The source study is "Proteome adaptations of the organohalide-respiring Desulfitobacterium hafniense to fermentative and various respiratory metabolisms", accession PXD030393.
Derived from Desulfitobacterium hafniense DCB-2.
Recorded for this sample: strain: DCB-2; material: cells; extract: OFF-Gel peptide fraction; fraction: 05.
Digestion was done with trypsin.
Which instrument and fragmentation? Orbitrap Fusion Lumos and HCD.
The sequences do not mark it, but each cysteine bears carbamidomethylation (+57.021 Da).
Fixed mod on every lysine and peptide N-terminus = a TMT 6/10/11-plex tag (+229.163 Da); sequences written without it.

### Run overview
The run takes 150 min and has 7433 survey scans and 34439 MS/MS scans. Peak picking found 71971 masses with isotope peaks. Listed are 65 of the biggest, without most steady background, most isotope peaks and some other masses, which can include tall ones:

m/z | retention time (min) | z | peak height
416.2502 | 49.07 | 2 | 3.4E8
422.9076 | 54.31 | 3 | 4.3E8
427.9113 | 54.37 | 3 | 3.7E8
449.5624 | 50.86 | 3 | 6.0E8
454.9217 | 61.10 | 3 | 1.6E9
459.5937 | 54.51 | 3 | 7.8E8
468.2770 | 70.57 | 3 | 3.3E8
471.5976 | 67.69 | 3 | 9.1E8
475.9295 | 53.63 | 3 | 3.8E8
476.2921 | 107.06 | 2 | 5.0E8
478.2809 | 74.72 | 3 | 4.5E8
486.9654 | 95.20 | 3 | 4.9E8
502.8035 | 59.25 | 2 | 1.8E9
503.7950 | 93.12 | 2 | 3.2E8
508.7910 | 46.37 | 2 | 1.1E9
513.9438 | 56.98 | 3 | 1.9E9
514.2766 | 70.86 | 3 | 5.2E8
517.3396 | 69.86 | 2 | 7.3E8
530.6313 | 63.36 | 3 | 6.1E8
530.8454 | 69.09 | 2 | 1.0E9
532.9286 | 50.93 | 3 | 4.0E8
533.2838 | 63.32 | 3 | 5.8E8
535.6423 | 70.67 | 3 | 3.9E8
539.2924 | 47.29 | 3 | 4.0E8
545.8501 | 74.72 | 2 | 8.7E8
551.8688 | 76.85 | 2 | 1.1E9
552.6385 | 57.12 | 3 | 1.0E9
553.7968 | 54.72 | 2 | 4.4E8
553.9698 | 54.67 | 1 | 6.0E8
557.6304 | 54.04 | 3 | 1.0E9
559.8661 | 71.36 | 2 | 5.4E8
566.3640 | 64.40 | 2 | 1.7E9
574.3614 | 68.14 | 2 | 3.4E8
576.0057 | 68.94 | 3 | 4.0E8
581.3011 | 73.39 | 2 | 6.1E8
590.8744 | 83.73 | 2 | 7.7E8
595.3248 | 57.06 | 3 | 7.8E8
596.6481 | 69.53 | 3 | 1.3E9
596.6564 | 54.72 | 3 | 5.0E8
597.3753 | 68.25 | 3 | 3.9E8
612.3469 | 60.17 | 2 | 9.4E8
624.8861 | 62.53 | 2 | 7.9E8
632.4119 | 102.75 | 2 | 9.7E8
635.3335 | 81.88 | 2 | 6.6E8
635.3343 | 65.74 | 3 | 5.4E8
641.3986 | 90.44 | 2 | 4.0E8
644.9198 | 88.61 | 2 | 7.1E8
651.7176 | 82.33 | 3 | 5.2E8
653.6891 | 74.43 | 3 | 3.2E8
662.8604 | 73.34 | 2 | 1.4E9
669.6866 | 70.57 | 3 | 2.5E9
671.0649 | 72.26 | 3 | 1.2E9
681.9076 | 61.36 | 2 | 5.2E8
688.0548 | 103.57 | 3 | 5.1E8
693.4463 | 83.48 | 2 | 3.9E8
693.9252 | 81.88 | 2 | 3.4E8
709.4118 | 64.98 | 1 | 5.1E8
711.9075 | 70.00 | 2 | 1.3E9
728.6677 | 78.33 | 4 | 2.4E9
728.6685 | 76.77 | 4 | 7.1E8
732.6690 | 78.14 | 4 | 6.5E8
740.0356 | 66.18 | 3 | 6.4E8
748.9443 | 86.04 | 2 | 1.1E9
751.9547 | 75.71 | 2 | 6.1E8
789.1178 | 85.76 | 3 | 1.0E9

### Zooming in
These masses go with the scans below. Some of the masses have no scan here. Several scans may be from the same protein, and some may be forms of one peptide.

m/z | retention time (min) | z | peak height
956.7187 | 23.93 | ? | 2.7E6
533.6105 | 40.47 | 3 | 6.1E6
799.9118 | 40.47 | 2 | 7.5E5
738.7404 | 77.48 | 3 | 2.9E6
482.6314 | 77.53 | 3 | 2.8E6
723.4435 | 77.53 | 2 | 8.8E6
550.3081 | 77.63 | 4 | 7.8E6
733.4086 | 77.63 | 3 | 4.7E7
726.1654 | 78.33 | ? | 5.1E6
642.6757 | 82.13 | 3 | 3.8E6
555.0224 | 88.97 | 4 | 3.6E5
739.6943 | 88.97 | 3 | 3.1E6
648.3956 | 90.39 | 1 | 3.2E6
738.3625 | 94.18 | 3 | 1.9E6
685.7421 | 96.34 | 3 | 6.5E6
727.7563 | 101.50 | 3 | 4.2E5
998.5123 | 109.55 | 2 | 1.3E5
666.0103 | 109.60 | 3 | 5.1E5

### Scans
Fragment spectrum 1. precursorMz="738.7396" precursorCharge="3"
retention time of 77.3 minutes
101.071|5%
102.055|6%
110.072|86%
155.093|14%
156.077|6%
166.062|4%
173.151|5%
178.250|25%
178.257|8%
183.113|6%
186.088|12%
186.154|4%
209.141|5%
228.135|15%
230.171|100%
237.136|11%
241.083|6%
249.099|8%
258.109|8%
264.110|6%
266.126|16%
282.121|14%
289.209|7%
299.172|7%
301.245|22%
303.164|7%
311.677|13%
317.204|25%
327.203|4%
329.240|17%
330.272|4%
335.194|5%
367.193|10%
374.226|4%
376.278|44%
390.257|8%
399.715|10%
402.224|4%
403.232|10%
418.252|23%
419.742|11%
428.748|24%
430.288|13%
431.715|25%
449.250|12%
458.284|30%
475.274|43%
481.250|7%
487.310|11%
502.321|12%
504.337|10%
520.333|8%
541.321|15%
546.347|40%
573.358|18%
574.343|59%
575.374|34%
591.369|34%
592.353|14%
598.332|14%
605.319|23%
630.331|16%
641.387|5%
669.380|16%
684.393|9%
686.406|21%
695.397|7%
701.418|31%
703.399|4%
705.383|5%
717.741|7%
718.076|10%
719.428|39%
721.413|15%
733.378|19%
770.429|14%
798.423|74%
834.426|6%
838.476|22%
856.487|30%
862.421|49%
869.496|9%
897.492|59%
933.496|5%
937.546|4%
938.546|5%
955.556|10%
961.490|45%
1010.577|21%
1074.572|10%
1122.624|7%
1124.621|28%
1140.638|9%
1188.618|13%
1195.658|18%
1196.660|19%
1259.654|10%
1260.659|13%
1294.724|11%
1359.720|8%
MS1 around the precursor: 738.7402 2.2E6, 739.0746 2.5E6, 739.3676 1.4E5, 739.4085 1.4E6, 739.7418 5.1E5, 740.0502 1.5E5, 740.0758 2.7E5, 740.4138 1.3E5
Suggested sequence: no confident match

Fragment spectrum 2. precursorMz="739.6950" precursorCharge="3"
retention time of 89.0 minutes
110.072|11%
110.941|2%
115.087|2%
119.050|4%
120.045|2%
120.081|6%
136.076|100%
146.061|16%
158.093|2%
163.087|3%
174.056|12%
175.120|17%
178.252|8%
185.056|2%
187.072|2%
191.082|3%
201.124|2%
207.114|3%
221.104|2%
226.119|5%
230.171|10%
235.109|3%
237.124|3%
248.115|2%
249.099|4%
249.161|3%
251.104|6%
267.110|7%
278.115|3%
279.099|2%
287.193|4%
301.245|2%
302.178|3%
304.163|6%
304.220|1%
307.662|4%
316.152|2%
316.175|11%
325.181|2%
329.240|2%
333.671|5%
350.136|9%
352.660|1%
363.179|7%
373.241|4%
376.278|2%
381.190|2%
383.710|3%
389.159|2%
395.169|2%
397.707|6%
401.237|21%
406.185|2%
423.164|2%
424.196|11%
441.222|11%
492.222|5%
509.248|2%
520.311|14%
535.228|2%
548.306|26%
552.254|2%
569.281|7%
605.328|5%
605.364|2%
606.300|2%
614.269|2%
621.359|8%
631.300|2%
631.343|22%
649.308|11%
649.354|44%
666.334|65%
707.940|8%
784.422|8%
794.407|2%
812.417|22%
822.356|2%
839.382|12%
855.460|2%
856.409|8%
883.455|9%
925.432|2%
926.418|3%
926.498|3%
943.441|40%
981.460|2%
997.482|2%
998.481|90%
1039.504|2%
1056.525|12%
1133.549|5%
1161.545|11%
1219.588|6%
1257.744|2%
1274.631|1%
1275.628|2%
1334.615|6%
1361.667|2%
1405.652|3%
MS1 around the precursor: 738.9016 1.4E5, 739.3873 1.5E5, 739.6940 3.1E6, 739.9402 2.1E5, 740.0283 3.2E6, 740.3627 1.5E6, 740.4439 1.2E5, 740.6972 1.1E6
Suggested sequence: GNFTYADYLSW[Trp->Kynurenin]PQHER
Posterior probability: 0.90
Runners-up: -
Fragment matches:
m/z 175.120: y1
m/z 304.163: y2
m/z 441.222: y3
m/z 569.281: y4
m/z 666.334: y5
m/z 333.671: y5 2+
m/z 856.409: y6
m/z 943.441: y7
m/z 1056.525: y8
m/z 1219.588: y9
m/z 1334.615: y10
m/z 1405.652: y11
m/z 287.193: b1
m/z 401.237: b2
m/z 548.306: b3
m/z 649.354: b4
m/z 812.417: b5
m/z 883.455: b6
m/z 998.481: b7
m/z 1161.545: b8
m/z 1274.631: b9
m/z 1361.667: b10
m/z 158.093: y1-NH3
m/z 424.196: y3-NH3
m/z 552.254: y4-NH3
m/z 649.308: y5-NH3
m/z 839.382: y6-NH3
m/z 925.432: y7-H2O
m/z 926.418: y7-NH3
m/z 1039.504: y8-NH3
m/z 631.343: b4-H2O
m/z 794.407: b5-H2O
m/z 981.460: b7-NH3
m/z 373.241: a2
m/z 520.311: a3
m/z 621.359: a4
m/z 784.422: a5
m/z 855.460: a6
m/z 1133.549: a8
m/z 187.072: internal AD
m/z 201.124: internal LS
m/z 207.114: internal YA-CO
m/z 226.119: internal PQ
m/z 235.109: internal YA
m/z 249.099: internal HE-H2O
m/z 251.104: internal DY-CO
m/z 267.110: internal HE
m/z 278.115: internal SW[Trp->Kynurenin]
m/z 279.099: internal DY
m/z 350.136: internal YAD
m/z 363.179: internal PQH
m/z 395.169: internal QHE
m/z 492.222: internal PQHE
m/z 110.072: immonium H
m/z 120.081: immonium F
m/z 136.076: immonium Y
m/z 230.171: whole tag
m/z 1275.628: b9 M+1

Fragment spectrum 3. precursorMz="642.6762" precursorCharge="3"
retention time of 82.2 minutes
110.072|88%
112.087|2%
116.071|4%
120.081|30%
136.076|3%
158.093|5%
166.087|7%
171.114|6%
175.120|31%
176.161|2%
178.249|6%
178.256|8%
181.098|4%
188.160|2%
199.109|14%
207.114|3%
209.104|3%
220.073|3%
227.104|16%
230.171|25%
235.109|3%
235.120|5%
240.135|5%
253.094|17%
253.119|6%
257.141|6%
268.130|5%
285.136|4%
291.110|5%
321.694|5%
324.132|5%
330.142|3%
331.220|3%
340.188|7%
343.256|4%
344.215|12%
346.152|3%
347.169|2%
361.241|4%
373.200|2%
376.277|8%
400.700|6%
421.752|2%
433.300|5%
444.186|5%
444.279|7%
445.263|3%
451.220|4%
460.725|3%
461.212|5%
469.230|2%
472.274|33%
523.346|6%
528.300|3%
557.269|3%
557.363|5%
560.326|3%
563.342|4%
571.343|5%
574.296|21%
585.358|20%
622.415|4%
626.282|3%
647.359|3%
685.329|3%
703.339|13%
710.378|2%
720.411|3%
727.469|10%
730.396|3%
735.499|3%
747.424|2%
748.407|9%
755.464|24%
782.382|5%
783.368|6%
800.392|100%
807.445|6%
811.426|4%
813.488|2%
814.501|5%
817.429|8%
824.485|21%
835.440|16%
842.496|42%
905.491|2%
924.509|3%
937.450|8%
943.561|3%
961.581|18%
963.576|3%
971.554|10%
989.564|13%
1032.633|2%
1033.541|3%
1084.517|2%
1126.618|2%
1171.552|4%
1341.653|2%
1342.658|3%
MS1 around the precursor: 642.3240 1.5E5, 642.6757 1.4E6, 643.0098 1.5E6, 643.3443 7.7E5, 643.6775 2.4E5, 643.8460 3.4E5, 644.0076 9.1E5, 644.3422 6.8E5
Suggested sequence: NQIGLSFHPELNGDR
Posterior probability: 0.99
Runners-up: -
Fragment matches:
m/z 175.120: y1
m/z 347.169: y3
m/z 461.212: y4
m/z 574.296: y5
m/z 703.339: y6
m/z 800.392: y7
m/z 400.700: y7 2+
m/z 937.450: y8
m/z 469.230: y8 2+
m/z 1084.517: y9
m/z 1171.552: y10
m/z 1341.653: y12
m/z 344.215: b1
m/z 472.274: b2
m/z 585.358: b3
m/z 755.464: b5
m/z 842.496: b6
m/z 989.564: b7
m/z 1126.618: b8
m/z 158.093: y1-NH3
m/z 330.142: y3-NH3
m/z 444.186: y4-NH3
m/z 557.269: y5-NH3
m/z 685.329: y6-H2O
m/z 782.382: y7-H2O
m/z 783.368: y7-NH3
m/z 824.485: b6-H2O
m/z 971.554: b7-H2O
m/z 444.279: a2
m/z 557.363: a3
m/z 727.469: a5
m/z 814.501: a6
m/z 171.114: internal IG
m/z 199.109: internal PE-CO
m/z 207.114: internal SF-CO
m/z 227.104: internal PE
m/z 235.109: internal SF
m/z 235.120: internal HP
m/z 257.141: internal FH-CO
m/z 285.136: internal FH
m/z 340.188: internal PEL
m/z 626.282: internal PELNGD
m/z 110.072: immonium H
m/z 112.087: immonium R-NH3
m/z 120.081: immonium F
m/z 230.171: whole tag
m/z 1342.658: y12 M+1

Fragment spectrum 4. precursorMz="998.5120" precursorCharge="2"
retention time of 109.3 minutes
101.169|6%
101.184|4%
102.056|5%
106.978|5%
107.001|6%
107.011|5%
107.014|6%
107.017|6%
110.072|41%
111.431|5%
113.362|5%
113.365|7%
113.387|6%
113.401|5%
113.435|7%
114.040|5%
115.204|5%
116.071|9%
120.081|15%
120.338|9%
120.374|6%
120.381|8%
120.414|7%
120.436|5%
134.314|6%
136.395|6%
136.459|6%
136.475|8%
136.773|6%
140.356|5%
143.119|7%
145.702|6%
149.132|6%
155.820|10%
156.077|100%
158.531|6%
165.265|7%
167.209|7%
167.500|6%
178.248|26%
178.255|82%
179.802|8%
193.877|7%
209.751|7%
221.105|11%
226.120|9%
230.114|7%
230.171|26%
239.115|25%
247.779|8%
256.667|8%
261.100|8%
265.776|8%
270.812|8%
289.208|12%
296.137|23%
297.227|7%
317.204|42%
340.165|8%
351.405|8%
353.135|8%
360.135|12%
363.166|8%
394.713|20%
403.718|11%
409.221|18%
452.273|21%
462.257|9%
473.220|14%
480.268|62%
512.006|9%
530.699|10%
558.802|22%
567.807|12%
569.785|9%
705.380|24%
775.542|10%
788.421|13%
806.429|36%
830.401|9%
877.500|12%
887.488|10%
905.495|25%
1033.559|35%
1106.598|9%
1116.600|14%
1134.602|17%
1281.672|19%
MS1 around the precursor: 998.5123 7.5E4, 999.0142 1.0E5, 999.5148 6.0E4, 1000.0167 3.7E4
Suggested sequence: SYPQTVQTFLELGM[Oxidation]H
Posterior probability: 0.99
Runners-up: -
Fragment matches:
m/z 156.077: y1
m/z 360.135: y3
m/z 473.220: y4
m/z 317.204: b1
m/z 480.268: b2
m/z 705.380: b4
m/z 806.429: b5
m/z 905.495: b6
m/z 1033.559: b7
m/z 1134.602: b8
m/z 1281.672: b9
m/z 239.115: y2-CH4SO
m/z 296.137: y3-CH4SO
m/z 409.221: y4-CH4SO
m/z 462.257: b2-H2O
m/z 788.421: b5-H2O
m/z 887.488: b6-H2O
m/z 1116.600: b8-H2O
m/z 289.208: a1
m/z 452.273: a2
m/z 877.500: a6
m/z 226.120: internal PQ
m/z 230.114: internal QT
m/z 102.056: immonium E
m/z 110.072: immonium H
m/z 120.081: immonium F
m/z 230.171: whole tag

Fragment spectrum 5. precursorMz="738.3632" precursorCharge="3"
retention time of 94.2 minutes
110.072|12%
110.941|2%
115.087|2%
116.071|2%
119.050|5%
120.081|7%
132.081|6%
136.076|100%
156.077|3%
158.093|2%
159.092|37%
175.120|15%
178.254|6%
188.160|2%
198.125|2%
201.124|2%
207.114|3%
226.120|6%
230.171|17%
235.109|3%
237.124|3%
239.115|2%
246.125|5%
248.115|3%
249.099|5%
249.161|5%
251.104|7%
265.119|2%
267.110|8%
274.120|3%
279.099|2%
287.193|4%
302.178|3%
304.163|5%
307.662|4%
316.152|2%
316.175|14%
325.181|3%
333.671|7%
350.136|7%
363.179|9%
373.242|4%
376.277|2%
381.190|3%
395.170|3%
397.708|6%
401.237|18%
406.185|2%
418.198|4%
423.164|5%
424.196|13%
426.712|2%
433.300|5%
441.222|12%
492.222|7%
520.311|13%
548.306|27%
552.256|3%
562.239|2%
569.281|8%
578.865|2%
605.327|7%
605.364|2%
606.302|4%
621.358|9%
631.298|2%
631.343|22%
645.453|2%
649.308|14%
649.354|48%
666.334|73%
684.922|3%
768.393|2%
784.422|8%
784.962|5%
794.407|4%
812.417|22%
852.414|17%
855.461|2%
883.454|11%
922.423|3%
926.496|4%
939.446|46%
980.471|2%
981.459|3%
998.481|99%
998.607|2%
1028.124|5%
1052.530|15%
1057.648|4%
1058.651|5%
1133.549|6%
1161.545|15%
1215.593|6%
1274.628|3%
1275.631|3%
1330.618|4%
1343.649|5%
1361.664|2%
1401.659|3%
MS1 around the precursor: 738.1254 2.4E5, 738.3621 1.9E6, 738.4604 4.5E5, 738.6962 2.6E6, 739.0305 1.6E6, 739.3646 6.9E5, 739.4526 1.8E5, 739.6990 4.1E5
Against scan 2, the neutral mass is about 4.00 Da lighter. Shared peaks include that scan's b9, b10, y1, y2, y3, y4, y5 and y5 2+. Moved by the same mass: scan 2's y6 to 852.414, y7 to 939.446, y8 to 1052.530, y9 to 1215.593, y10 to 1330.618.
Suggested sequence: GNFTYADYLSWPQHER
Posterior probability: 0.99
Runners-up: -
Fragment matches:
m/z 175.120: y1
m/z 304.163: y2
m/z 441.222: y3
m/z 569.281: y4
m/z 666.334: y5
m/z 333.671: y5 2+
m/z 852.414: y6
m/z 426.712: y6 2+
m/z 939.446: y7
m/z 1052.530: y8
m/z 1215.593: y9
m/z 1330.618: y10
m/z 1401.659: y11
m/z 287.193: b1
m/z 401.237: b2
m/z 548.306: b3
m/z 649.354: b4
m/z 812.417: b5
m/z 883.454: b6
m/z 998.481: b7
m/z 1161.545: b8
m/z 1274.628: b9
m/z 1361.664: b10
m/z 158.093: y1-NH3
m/z 424.196: y3-NH3
m/z 552.256: y4-NH3
m/z 649.308: y5-NH3
m/z 418.198: y6-NH3 2+
m/z 922.423: y7-NH3
m/z 631.343: b4-H2O
m/z 794.407: b5-H2O
m/z 980.471: b7-H2O
m/z 981.459: b7-NH3
m/z 1343.649: b10-H2O
m/z 373.242: a2
m/z 520.311: a3
m/z 621.358: a4
m/z 784.422: a5
m/z 855.461: a6
m/z 1133.549: a8
m/z 198.125: internal PQ-CO
m/z 201.124: internal LS
m/z 207.114: internal YA-CO
m/z 226.120: internal PQ
m/z 235.109: internal YA
m/z 237.124: internal TY-CO
m/z 239.115: internal HE-CO
m/z 246.125: internal SW-CO
m/z 249.099: internal HE-H2O
m/z 251.104: internal DY-CO
m/z 265.119: internal TY
m/z 267.110: internal HE
m/z 274.120: internal SW
m/z 279.099: internal DY
m/z 350.136: internal YAD
m/z 363.179: internal PQH
m/z 395.170: internal QHE
m/z 492.222: internal PQHE
m/z 110.072: immonium H
m/z 120.081: immonium F
m/z 136.076: immonium Y
m/z 159.092: immonium W
m/z 230.171: whole tag
m/z 1275.631: b9 M+1

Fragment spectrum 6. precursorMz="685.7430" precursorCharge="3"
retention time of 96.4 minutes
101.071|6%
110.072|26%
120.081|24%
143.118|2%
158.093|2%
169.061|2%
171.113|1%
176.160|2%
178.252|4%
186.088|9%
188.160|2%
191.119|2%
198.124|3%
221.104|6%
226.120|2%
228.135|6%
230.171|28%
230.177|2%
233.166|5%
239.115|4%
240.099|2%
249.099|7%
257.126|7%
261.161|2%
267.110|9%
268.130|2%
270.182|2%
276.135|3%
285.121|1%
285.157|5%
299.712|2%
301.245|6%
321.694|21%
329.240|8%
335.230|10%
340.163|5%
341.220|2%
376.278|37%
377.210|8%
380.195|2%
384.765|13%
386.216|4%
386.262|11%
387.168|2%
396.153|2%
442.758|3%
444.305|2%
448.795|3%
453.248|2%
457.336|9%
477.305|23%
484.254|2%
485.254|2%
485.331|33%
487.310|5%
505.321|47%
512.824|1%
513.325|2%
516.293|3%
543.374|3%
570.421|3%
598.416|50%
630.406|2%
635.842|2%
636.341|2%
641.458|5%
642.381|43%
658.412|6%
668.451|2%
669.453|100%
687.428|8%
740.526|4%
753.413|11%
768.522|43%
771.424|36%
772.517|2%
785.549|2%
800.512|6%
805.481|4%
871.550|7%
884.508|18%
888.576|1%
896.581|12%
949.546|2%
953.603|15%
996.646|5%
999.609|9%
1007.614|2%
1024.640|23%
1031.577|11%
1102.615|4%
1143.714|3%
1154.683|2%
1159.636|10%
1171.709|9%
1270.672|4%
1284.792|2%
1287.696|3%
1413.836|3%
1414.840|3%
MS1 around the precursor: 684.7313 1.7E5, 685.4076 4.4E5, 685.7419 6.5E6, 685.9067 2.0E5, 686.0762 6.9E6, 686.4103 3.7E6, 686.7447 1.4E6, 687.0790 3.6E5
Suggested sequence: VGVLAVQGAFIEHEK
Posterior probability: 0.99
Runners-up: -
Fragment matches:
m/z 376.278: y1
m/z 505.321: y2
m/z 642.381: y3
m/z 321.694: y3 2+
m/z 771.424: y4
m/z 386.216: y4 2+
m/z 884.508: y5
m/z 442.758: y5 2+
m/z 1031.577: y6
m/z 516.293: y6 2+
m/z 1102.615: y7
m/z 1159.636: y8
m/z 1287.696: y9
m/z 329.240: b1
m/z 386.262: b2
m/z 485.331: b3
m/z 598.416: b4
m/z 669.453: b5
m/z 768.522: b6
m/z 896.581: b7
m/z 953.603: b8
m/z 1024.640: b9
m/z 1171.709: b10
m/z 1284.792: b11
m/z 1413.836: b12
m/z 487.310: y2-H2O
m/z 753.413: y4-H2O
m/z 377.210: y4-H2O 2+
m/z 1270.672: y9-NH3
m/z 635.842: y9-NH3 2+
m/z 1007.614: b9-NH3
m/z 1154.683: b10-NH3
m/z 301.245: a1
m/z 457.336: a3
m/z 570.421: a4
m/z 641.458: a5
m/z 740.526: a6
m/z 996.646: a9
m/z 1143.714: a10
m/z 143.118: internal AV-CO
m/z 158.093: internal QG-CO
m/z 171.113: internal AV
m/z 186.088: internal QG
m/z 228.135: internal VQ
m/z 233.166: internal FI-CO
m/z 239.115: internal EH-CO
m/z 249.099: internal EH-H2O
m/z 257.126: internal QGA
m/z 261.161: internal FI
m/z 267.110: internal EH
m/z 270.182: internal GVL
m/z 276.135: internal GAF
m/z 285.157: internal VQG
m/z 341.220: internal GVLA
m/z 380.195: internal IEH
m/z 396.153: internal EHE
m/z 101.071: immonium Q
m/z 110.072: immonium H
m/z 120.081: immonium F
m/z 230.171: whole tag
m/z 636.341: y9-NH3 2+ M+1
m/z 1414.840: b12 M+1

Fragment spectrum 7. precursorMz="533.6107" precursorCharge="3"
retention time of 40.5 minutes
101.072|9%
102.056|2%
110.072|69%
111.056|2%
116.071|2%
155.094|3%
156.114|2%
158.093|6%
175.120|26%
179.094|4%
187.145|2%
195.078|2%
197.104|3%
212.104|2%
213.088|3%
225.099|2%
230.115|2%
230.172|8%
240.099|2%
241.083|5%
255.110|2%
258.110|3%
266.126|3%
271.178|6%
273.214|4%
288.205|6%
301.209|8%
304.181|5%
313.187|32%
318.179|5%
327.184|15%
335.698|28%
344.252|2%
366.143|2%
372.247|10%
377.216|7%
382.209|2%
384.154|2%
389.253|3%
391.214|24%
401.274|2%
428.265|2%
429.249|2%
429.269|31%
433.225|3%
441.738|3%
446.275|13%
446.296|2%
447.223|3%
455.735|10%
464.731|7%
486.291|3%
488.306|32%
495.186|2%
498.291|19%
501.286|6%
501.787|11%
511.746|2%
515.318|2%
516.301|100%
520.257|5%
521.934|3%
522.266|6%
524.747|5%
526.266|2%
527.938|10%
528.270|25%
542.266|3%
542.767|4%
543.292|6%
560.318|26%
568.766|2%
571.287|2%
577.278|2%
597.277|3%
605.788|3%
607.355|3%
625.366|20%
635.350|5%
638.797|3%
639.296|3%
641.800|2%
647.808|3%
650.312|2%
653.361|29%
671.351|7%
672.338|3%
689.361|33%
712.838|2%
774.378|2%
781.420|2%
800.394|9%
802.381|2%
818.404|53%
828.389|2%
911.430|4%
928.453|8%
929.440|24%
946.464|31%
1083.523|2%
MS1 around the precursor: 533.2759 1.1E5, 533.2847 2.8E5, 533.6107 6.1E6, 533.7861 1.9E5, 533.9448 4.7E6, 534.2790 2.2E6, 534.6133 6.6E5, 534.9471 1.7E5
Suggested sequence: AAGSHQEENGTLR
Posterior probability: 0.99
Runners-up: -
Fragment matches:
m/z 175.120: y1
m/z 288.205: y2
m/z 389.253: y3
m/z 446.275: y4
m/z 560.318: y5
m/z 689.361: y6
m/z 818.404: y7
m/z 946.464: y8
m/z 1083.523: y9
m/z 542.266: y9 2+
m/z 301.209: b1
m/z 372.247: b2
m/z 429.269: b3
m/z 516.301: b4
m/z 653.361: b5
m/z 327.184: b5 2+
m/z 781.420: b6
m/z 391.214: b6 2+
m/z 455.735: b7 2+
m/z 520.257: b8 2+
m/z 577.278: b9 2+
m/z 605.788: b10 2+
m/z 158.093: y1-NH3
m/z 271.178: y2-NH3
m/z 428.265: y4-H2O
m/z 429.249: y4-NH3
m/z 543.292: y5-NH3
m/z 671.351: y6-H2O
m/z 672.338: y6-NH3
m/z 800.394: y7-H2O
m/z 928.453: y8-H2O
m/z 929.440: y8-NH3
m/z 464.731: y8-H2O 2+
m/z 498.291: b4-H2O
m/z 635.350: b5-H2O
m/z 318.179: b5-H2O 2+
m/z 382.209: b6-H2O 2+
m/z 447.223: b7-NH3 2+
m/z 511.746: b8-NH3 2+
m/z 568.766: b9-NH3 2+
m/z 597.277: b10-NH3 2+
m/z 273.214: a1
m/z 344.252: a2
m/z 401.274: a3
m/z 488.306: a4
m/z 625.366: a5
m/z 527.938: p-NH3 3+
m/z 197.104: internal SH-CO
m/z 225.099: internal SH
m/z 230.115: internal QE-CO
m/z 240.099: internal QE-H2O
m/z 258.110: internal QE
m/z 266.126: internal HQ
m/z 101.072: immonium Q
m/z 102.056: immonium E
m/z 110.072: immonium H
m/z 230.172: whole tag
m/z 542.767: y9 2+ M+1

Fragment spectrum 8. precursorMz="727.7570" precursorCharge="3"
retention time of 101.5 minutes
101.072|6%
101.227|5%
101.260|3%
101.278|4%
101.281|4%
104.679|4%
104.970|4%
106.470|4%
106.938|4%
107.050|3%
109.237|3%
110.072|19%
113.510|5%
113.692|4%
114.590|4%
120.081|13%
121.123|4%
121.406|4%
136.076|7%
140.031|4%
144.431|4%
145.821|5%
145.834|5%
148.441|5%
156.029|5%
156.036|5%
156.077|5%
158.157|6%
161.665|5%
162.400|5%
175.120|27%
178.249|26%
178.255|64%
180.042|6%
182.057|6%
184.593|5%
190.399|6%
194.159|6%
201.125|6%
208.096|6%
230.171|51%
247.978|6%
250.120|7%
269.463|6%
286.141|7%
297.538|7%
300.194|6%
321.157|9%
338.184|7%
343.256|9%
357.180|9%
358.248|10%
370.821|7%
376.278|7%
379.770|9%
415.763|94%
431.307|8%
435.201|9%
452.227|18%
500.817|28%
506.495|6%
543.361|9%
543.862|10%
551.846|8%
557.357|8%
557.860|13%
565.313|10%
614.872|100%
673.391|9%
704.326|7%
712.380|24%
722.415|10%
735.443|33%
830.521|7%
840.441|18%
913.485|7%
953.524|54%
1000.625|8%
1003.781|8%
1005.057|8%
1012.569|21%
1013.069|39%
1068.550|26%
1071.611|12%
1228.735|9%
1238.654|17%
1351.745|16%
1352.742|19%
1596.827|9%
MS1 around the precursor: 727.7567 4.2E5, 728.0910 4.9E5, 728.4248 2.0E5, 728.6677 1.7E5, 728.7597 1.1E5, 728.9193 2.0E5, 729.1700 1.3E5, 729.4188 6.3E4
Suggested sequence: KQDLGIDLQFINYR
Posterior probability: 0.99
Runners-up: -
Fragment matches:
m/z 175.120: y1
m/z 338.184: y2
m/z 452.227: y3
m/z 565.313: y4
m/z 712.380: y5
m/z 840.441: y6
m/z 953.524: y7
m/z 1068.550: y8
m/z 1238.654: y10
m/z 1351.745: y11
m/z 358.248: b2 2+
m/z 830.521: b3
m/z 415.763: b3 2+
m/z 1000.625: b5
m/z 500.817: b5 2+
m/z 557.357: b6 2+
m/z 1228.735: b7
m/z 614.872: b7 2+
m/z 735.443: b9 2+
m/z 321.157: y2-NH3
m/z 435.201: y3-NH3
m/z 286.141: internal DLG
m/z 357.180: internal QDL
m/z 101.072: immonium Q
m/z 120.081: immonium F
m/z 136.076: immonium Y
m/z 230.171: whole tag
m/z 1352.742: y11 M+1

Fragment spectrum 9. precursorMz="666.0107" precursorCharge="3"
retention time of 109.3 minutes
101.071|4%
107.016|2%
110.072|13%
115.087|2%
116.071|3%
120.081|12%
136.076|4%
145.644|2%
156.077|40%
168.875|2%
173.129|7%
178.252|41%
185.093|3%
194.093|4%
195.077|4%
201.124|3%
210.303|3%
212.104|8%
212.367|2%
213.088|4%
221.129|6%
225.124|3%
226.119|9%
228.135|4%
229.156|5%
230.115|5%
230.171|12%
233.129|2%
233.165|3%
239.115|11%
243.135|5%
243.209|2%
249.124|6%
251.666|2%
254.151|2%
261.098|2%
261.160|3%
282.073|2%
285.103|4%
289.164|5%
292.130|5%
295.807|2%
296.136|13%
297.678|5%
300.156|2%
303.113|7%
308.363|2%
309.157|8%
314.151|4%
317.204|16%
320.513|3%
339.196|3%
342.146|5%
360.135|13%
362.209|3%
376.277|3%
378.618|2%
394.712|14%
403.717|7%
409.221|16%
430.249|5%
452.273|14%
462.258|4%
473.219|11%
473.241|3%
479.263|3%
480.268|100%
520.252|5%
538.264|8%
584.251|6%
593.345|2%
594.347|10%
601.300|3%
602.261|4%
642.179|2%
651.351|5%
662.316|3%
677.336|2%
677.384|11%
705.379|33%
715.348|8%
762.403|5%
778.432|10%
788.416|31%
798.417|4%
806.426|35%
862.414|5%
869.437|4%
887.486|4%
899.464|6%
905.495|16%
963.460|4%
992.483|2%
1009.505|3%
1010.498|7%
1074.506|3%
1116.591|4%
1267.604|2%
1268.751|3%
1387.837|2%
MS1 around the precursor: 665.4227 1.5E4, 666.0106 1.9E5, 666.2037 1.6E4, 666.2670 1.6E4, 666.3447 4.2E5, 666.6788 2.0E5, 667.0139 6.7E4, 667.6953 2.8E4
Same neutral mass as scan 4, in a different charge state and at about the same time. The peaks in common include that scan's b1, b2, b4, b5, b6, y1, y3 and y4.
Suggested sequence: SYPQTVQTFLELGM[Oxidation]H
Posterior probability: 0.99
Runners-up: -
Fragment matches:
m/z 156.077: y1
m/z 303.113: y2
m/z 360.135: y3
m/z 473.219: y4
m/z 602.261: y5
m/z 715.348: y6
m/z 862.414: y7
m/z 963.460: y8
m/z 317.204: b1
m/z 480.268: b2
m/z 705.379: b4
m/z 806.426: b5
m/z 905.495: b6
m/z 239.115: y2-CH4SO
m/z 285.103: y2-H2O
m/z 296.136: y3-CH4SO
m/z 409.221: y4-CH4SO
m/z 538.264: y5-CH4SO
m/z 584.251: y5-H2O
m/z 651.351: y6-CH4SO
m/z 798.417: y7-CH4SO
m/z 899.464: y8-CH4SO
m/z 462.258: b2-H2O
m/z 788.416: b5-H2O
m/z 887.486: b6-H2O
m/z 1116.591: b8-H2O
m/z 452.273: a2
m/z 677.384: a4
m/z 778.432: a5
m/z 173.129: internal TV-CO
m/z 201.124: internal TV
m/z 212.104: internal QT-H2O
m/z 221.129: internal TF-CO
m/z 225.124: internal LE-H2O
m/z 226.119: internal PQ
m/z 228.135: internal VQ
m/z 230.115: internal QT
m/z 233.165: internal FL-CO
m/z 243.135: internal LE
m/z 249.124: internal TF
m/z 261.160: internal FL
m/z 300.156: internal ELG
m/z 362.209: internal TFL
m/z 101.071: immonium Q
m/z 110.072: immonium H
m/z 120.081: immonium F
m/z 136.076: immonium Y
m/z 230.171: whole tag

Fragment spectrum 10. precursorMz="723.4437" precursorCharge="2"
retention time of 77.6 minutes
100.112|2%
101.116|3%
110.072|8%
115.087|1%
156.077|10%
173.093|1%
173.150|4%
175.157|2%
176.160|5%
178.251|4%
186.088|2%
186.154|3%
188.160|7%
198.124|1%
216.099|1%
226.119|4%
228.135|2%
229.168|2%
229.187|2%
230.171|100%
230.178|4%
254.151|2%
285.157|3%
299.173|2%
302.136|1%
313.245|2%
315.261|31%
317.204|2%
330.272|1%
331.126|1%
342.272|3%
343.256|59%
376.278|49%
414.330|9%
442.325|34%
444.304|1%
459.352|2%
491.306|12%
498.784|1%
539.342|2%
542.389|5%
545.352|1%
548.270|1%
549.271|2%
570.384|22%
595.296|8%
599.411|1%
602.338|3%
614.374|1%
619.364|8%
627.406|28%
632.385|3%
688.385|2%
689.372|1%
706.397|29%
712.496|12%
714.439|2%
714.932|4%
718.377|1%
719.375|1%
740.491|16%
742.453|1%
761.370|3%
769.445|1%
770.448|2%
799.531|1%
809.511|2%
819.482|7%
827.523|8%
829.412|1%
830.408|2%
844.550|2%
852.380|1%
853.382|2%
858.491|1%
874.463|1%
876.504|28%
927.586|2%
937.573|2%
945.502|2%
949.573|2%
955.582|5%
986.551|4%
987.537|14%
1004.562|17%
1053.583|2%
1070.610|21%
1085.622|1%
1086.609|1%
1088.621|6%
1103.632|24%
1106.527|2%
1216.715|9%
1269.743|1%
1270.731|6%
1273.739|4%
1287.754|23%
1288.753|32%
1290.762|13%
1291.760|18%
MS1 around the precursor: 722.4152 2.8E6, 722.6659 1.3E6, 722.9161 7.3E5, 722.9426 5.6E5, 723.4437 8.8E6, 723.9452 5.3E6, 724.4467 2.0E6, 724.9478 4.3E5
Suggested sequence: LVQGISQDK
Posterior probability: 0.99
Runners-up: -
Fragment matches:
m/z 376.278: y1
m/z 491.306: y2
m/z 619.364: y3
m/z 706.397: y4
m/z 819.482: y5
m/z 876.504: y6
m/z 1004.562: y7
m/z 1103.632: y8
m/z 343.256: b1
m/z 442.325: b2
m/z 570.384: b3
m/z 627.406: b4
m/z 740.491: b5
m/z 827.523: b6
m/z 955.582: b7
m/z 1070.610: b8
m/z 602.338: y3-NH3
m/z 688.385: y4-H2O
m/z 689.372: y4-NH3
m/z 858.491: y6-H2O
m/z 986.551: y7-H2O
m/z 987.537: y7-NH3
m/z 1085.622: y8-H2O
m/z 1086.609: y8-NH3
m/z 809.511: b6-H2O
m/z 937.573: b7-H2O
m/z 1053.583: b8-NH3
m/z 315.261: a1
m/z 414.330: a2
m/z 542.389: a3
m/z 599.411: a4
m/z 712.496: a5
m/z 799.531: a6
m/z 927.586: a7
m/z 714.439: p-H2O 2+
m/z 714.932: p-NH3 2+
m/z 186.088: internal QG
m/z 216.099: internal SQ
m/z 228.135: internal VQ
m/z 285.157: internal VQG
m/z 299.173: internal QGI
m/z 331.126: internal SQD
m/z 230.171: whole tag

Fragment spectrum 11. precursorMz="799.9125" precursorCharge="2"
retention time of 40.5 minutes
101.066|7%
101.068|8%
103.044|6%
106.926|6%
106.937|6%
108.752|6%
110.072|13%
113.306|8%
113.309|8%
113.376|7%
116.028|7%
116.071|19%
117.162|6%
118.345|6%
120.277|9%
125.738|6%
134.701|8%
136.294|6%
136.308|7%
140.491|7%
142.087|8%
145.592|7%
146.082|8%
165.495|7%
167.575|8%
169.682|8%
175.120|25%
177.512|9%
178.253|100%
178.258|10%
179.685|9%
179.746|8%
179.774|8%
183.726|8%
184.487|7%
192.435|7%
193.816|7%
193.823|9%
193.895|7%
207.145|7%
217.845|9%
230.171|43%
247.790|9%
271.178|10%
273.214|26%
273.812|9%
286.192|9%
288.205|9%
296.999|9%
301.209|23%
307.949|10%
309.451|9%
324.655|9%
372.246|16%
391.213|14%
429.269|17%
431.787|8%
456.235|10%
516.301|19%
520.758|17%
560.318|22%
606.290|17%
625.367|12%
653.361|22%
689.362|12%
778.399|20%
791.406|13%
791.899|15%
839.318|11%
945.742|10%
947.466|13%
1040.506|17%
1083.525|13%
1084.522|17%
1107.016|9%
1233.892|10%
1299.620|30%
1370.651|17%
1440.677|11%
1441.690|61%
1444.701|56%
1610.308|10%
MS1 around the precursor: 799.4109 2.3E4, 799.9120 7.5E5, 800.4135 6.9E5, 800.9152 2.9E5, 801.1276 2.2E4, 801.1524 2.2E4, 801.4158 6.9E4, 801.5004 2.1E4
The same neutral mass as scan 7, in a different charge state and at about the same time. The peaks in common include scan 7's b4, b5, b6 2+, y1, y2, y5, y6 and y9.
Suggested sequence: AAGSHQEENGTLR
Posterior probability: 0.99
Runners-up: -
Fragment matches:
m/z 175.120: y1
m/z 288.205: y2
m/z 560.318: y5
m/z 689.362: y6
m/z 1083.525: y9
m/z 301.209: b1
m/z 372.246: b2
m/z 429.269: b3
m/z 516.301: b4
m/z 653.361: b5
m/z 391.213: b6 2+
m/z 271.178: y2-NH3
m/z 273.214: a1
m/z 625.367: a5
m/z 791.406: p-NH3 2+
m/z 110.072: immonium H
m/z 230.171: whole tag
m/z 1084.522: y9 M+1

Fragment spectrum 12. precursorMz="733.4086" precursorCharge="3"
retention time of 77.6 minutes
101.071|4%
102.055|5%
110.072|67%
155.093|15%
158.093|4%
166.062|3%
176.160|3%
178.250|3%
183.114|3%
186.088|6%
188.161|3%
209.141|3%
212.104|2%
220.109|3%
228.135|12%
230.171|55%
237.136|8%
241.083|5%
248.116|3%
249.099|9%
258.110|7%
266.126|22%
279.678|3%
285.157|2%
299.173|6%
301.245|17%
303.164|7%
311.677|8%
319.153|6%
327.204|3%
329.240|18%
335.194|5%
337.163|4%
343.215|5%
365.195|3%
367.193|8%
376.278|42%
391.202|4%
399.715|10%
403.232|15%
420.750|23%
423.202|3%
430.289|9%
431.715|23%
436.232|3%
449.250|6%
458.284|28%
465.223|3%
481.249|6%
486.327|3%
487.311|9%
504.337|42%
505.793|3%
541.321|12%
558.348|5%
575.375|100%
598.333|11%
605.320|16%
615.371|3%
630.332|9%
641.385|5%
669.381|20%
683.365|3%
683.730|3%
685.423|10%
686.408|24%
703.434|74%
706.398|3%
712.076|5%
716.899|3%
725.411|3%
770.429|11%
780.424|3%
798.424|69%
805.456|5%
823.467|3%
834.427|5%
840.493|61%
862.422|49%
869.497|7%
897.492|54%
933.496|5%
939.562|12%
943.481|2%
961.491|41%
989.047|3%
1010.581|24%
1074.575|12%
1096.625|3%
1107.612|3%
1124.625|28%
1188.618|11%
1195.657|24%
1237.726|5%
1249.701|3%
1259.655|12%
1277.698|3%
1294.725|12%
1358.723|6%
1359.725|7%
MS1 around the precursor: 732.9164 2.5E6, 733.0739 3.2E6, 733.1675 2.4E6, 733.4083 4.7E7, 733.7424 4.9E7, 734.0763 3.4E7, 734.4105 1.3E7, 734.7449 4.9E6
Suggested sequence: VEM[Oxidation]QEVINAVHQAQK
Posterior probability: 0.99
Runners-up: -
Fragment matches:
m/z 376.278: y1
m/z 504.337: y2
m/z 575.375: y3
m/z 703.434: y4
m/z 840.493: y5
m/z 420.750: y5 2+
m/z 939.562: y6
m/z 1237.726: y9
m/z 329.240: b1
m/z 458.284: b2
m/z 605.320: b3
m/z 862.422: b5
m/z 961.491: b6
m/z 1074.575: b7
m/z 1188.618: b8
m/z 1259.655: b9
m/z 1358.723: b10
m/z 486.327: y2-H2O
m/z 487.311: y2-NH3
m/z 558.348: y3-NH3
m/z 279.678: y3-NH3 2+
m/z 685.423: y4-H2O
m/z 686.408: y4-NH3
m/z 823.467: y5-NH3
m/z 1107.612: y8-NH3
m/z 541.321: b3-CH4SO
m/z 669.381: b4-CH4SO
m/z 798.424: b5-CH4SO
m/z 897.492: b6-CH4SO
m/z 943.481: b6-H2O
m/z 1010.581: b7-CH4SO
m/z 1124.625: b8-CH4SO
m/z 1195.657: b9-CH4SO
m/z 1294.725: b10-CH4SO
m/z 301.245: a1
m/z 430.289: a2
m/z 834.427: a5
m/z 933.496: a6
m/z 712.076: p-CH4SO 3+
m/z 158.093: internal NA-CO
m/z 186.088: internal NA
m/z 209.141: internal VH-CO
m/z 228.135: internal IN
m/z 237.136: internal VH
m/z 258.110: internal QE
m/z 266.126: internal HQ
m/z 285.157: internal NAV
m/z 299.173: internal INA
m/z 327.204: internal VIN
m/z 337.163: internal HQA
m/z 365.195: internal VHQ
m/z 436.232: internal AVHQ
m/z 465.223: internal HQAQ
m/z 101.071: immonium Q
m/z 102.055: immonium E
m/z 110.072: immonium H
m/z 230.171: whole tag
m/z 1359.725: b10 M+1

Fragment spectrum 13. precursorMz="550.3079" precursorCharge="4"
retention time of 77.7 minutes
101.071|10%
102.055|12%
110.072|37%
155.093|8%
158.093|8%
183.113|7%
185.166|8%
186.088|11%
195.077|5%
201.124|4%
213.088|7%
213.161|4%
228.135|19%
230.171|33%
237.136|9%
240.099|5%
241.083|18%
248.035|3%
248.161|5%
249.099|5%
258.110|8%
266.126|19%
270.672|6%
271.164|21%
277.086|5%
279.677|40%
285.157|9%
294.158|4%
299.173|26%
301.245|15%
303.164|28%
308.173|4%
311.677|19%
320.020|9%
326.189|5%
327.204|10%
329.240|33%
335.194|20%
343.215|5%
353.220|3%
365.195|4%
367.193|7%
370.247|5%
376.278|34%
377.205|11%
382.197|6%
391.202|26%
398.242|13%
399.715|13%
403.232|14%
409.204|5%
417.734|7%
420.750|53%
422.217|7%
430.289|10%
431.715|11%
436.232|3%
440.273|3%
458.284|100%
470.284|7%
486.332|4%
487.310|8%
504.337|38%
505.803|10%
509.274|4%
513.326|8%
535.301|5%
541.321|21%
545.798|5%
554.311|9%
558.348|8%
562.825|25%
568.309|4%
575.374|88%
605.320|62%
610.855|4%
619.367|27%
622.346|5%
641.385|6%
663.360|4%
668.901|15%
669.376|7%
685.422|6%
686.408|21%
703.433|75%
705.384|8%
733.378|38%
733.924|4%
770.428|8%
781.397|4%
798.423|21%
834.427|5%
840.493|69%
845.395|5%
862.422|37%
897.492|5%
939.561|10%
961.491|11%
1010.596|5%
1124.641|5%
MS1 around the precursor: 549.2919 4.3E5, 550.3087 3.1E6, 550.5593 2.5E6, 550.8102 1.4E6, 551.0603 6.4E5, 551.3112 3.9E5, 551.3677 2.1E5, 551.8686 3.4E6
The same neutral mass as scan 12, at another charge and at about the same time. Recurring here: scan 12's b6, y1, y2, y3, y4, y5, y5 2+ and y6.
Suggested sequence: VEM[Oxidation]QEVINAVHQAQK
Posterior probability: 0.99
Runners-up: -
Fragment matches:
m/z 376.278: y1
m/z 504.337: y2
m/z 575.374: y3
m/z 703.433: y4
m/z 840.493: y5
m/z 420.750: y5 2+
m/z 939.561: y6
m/z 470.284: y6 2+
m/z 1010.596: y7
m/z 505.803: y7 2+
m/z 1124.641: y8
m/z 562.825: y8 2+
m/z 619.367: y9 2+
m/z 668.901: y10 2+
m/z 329.240: b1
m/z 458.284: b2
m/z 605.320: b3
m/z 733.378: b4
m/z 862.422: b5
m/z 961.491: b6
m/z 487.310: y2-NH3
m/z 558.348: y3-NH3
m/z 279.677: y3-NH3 2+
m/z 685.422: y4-H2O
m/z 686.408: y4-NH3
m/z 554.311: y8-NH3 2+
m/z 610.855: y9-NH3 2+
m/z 440.273: b2-H2O
m/z 541.321: b3-CH4SO
m/z 669.376: b4-CH4SO
m/z 798.423: b5-CH4SO
m/z 845.395: b5-NH3
m/z 897.492: b6-CH4SO
m/z 301.245: a1
m/z 430.289: a2
m/z 705.384: a4
m/z 834.427: a5
m/z 158.093: internal NA-CO
m/z 185.166: internal VI-CO
m/z 186.088: internal NA
m/z 213.161: internal VI
m/z 228.135: internal IN
m/z 237.136: internal VH
m/z 240.099: internal QE-H2O
m/z 258.110: internal QE
m/z 266.126: internal HQ
m/z 277.086: internal EM[Oxidation]
m/z 285.157: internal NAV
m/z 299.173: internal INA
m/z 308.173: internal AVH
m/z 327.204: internal VIN
m/z 365.195: internal VHQ
m/z 398.242: internal VINA
m/z 422.217: internal NAVH
m/z 436.232: internal AVHQ
m/z 101.071: immonium Q
m/z 102.055: immonium E
m/z 110.072: immonium H
m/z 230.171: whole tag

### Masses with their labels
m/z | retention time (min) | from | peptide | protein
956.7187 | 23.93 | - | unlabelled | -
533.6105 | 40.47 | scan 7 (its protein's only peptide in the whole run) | AAGSHQEENGTLR | PAS modulated sigma54 specific transcriptional regulator, Fis family (B8FV24) (rests on one peptide)
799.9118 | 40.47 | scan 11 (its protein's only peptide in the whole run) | AAGSHQEENGTLR | PAS modulated sigma54 specific transcriptional regulator, Fis family (B8FV24) (rests on one peptide)
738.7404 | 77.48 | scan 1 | unlabelled | -
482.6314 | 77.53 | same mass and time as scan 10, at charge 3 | LVQGISQDK | Dhaf_3127
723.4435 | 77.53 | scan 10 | LVQGISQDK | Dhaf_3127
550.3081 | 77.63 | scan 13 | VEM[Oxidation]QEVINAVHQAQK | Dhaf_3127
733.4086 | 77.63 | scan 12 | VEM[Oxidation]QEVINAVHQAQK | Dhaf_3127
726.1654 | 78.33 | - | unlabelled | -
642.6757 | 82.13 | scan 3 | NQIGLSFHPELNGDR | pdxT
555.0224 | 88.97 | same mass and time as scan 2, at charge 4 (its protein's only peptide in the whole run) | GNFTYADYLSW[Trp->Kynurenin]PQHER | Putative restriction endonuclease domain-containing protein (B8FZA6) (rests on one peptide)
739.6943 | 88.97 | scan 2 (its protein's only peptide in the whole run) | GNFTYADYLSW[Trp->Kynurenin]PQHER | Putative restriction endonuclease domain-containing protein (B8FZA6) (rests on one peptide)
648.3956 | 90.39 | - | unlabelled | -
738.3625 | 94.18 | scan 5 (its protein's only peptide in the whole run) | GNFTYADYLSWPQHER | Putative restriction endonuclease domain-containing protein (B8FZA6) (rests on one peptide)
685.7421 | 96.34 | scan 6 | VGVLAVQGAFIEHEK | pdxT
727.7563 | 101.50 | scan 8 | KQDLGIDLQFINYR | Dhaf_3127
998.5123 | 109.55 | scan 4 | SYPQTVQTFLELGM[Oxidation]H | DUF1858 domain-containing protein (B8FT69)
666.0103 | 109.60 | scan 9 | SYPQTVQTFLELGM[Oxidation]H | DUF1858 domain-containing protein (B8FT69)

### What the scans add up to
- Scans 3 and 6: 2 peptides of Pyridoxal 5'-phosphate synthase subunit PdxT (pdxT, B8FZR4). These scans cover residues 3-17 and 162-176 of its 199 residues.
- Scans 8, 10, 12 and 13: 3 peptides of Nucleotide-binding protein Dhaf_3127 (Dhaf_3127, B8G089). These scans cover residues 13-27, 99-107 and 150-163 of its 163 residues.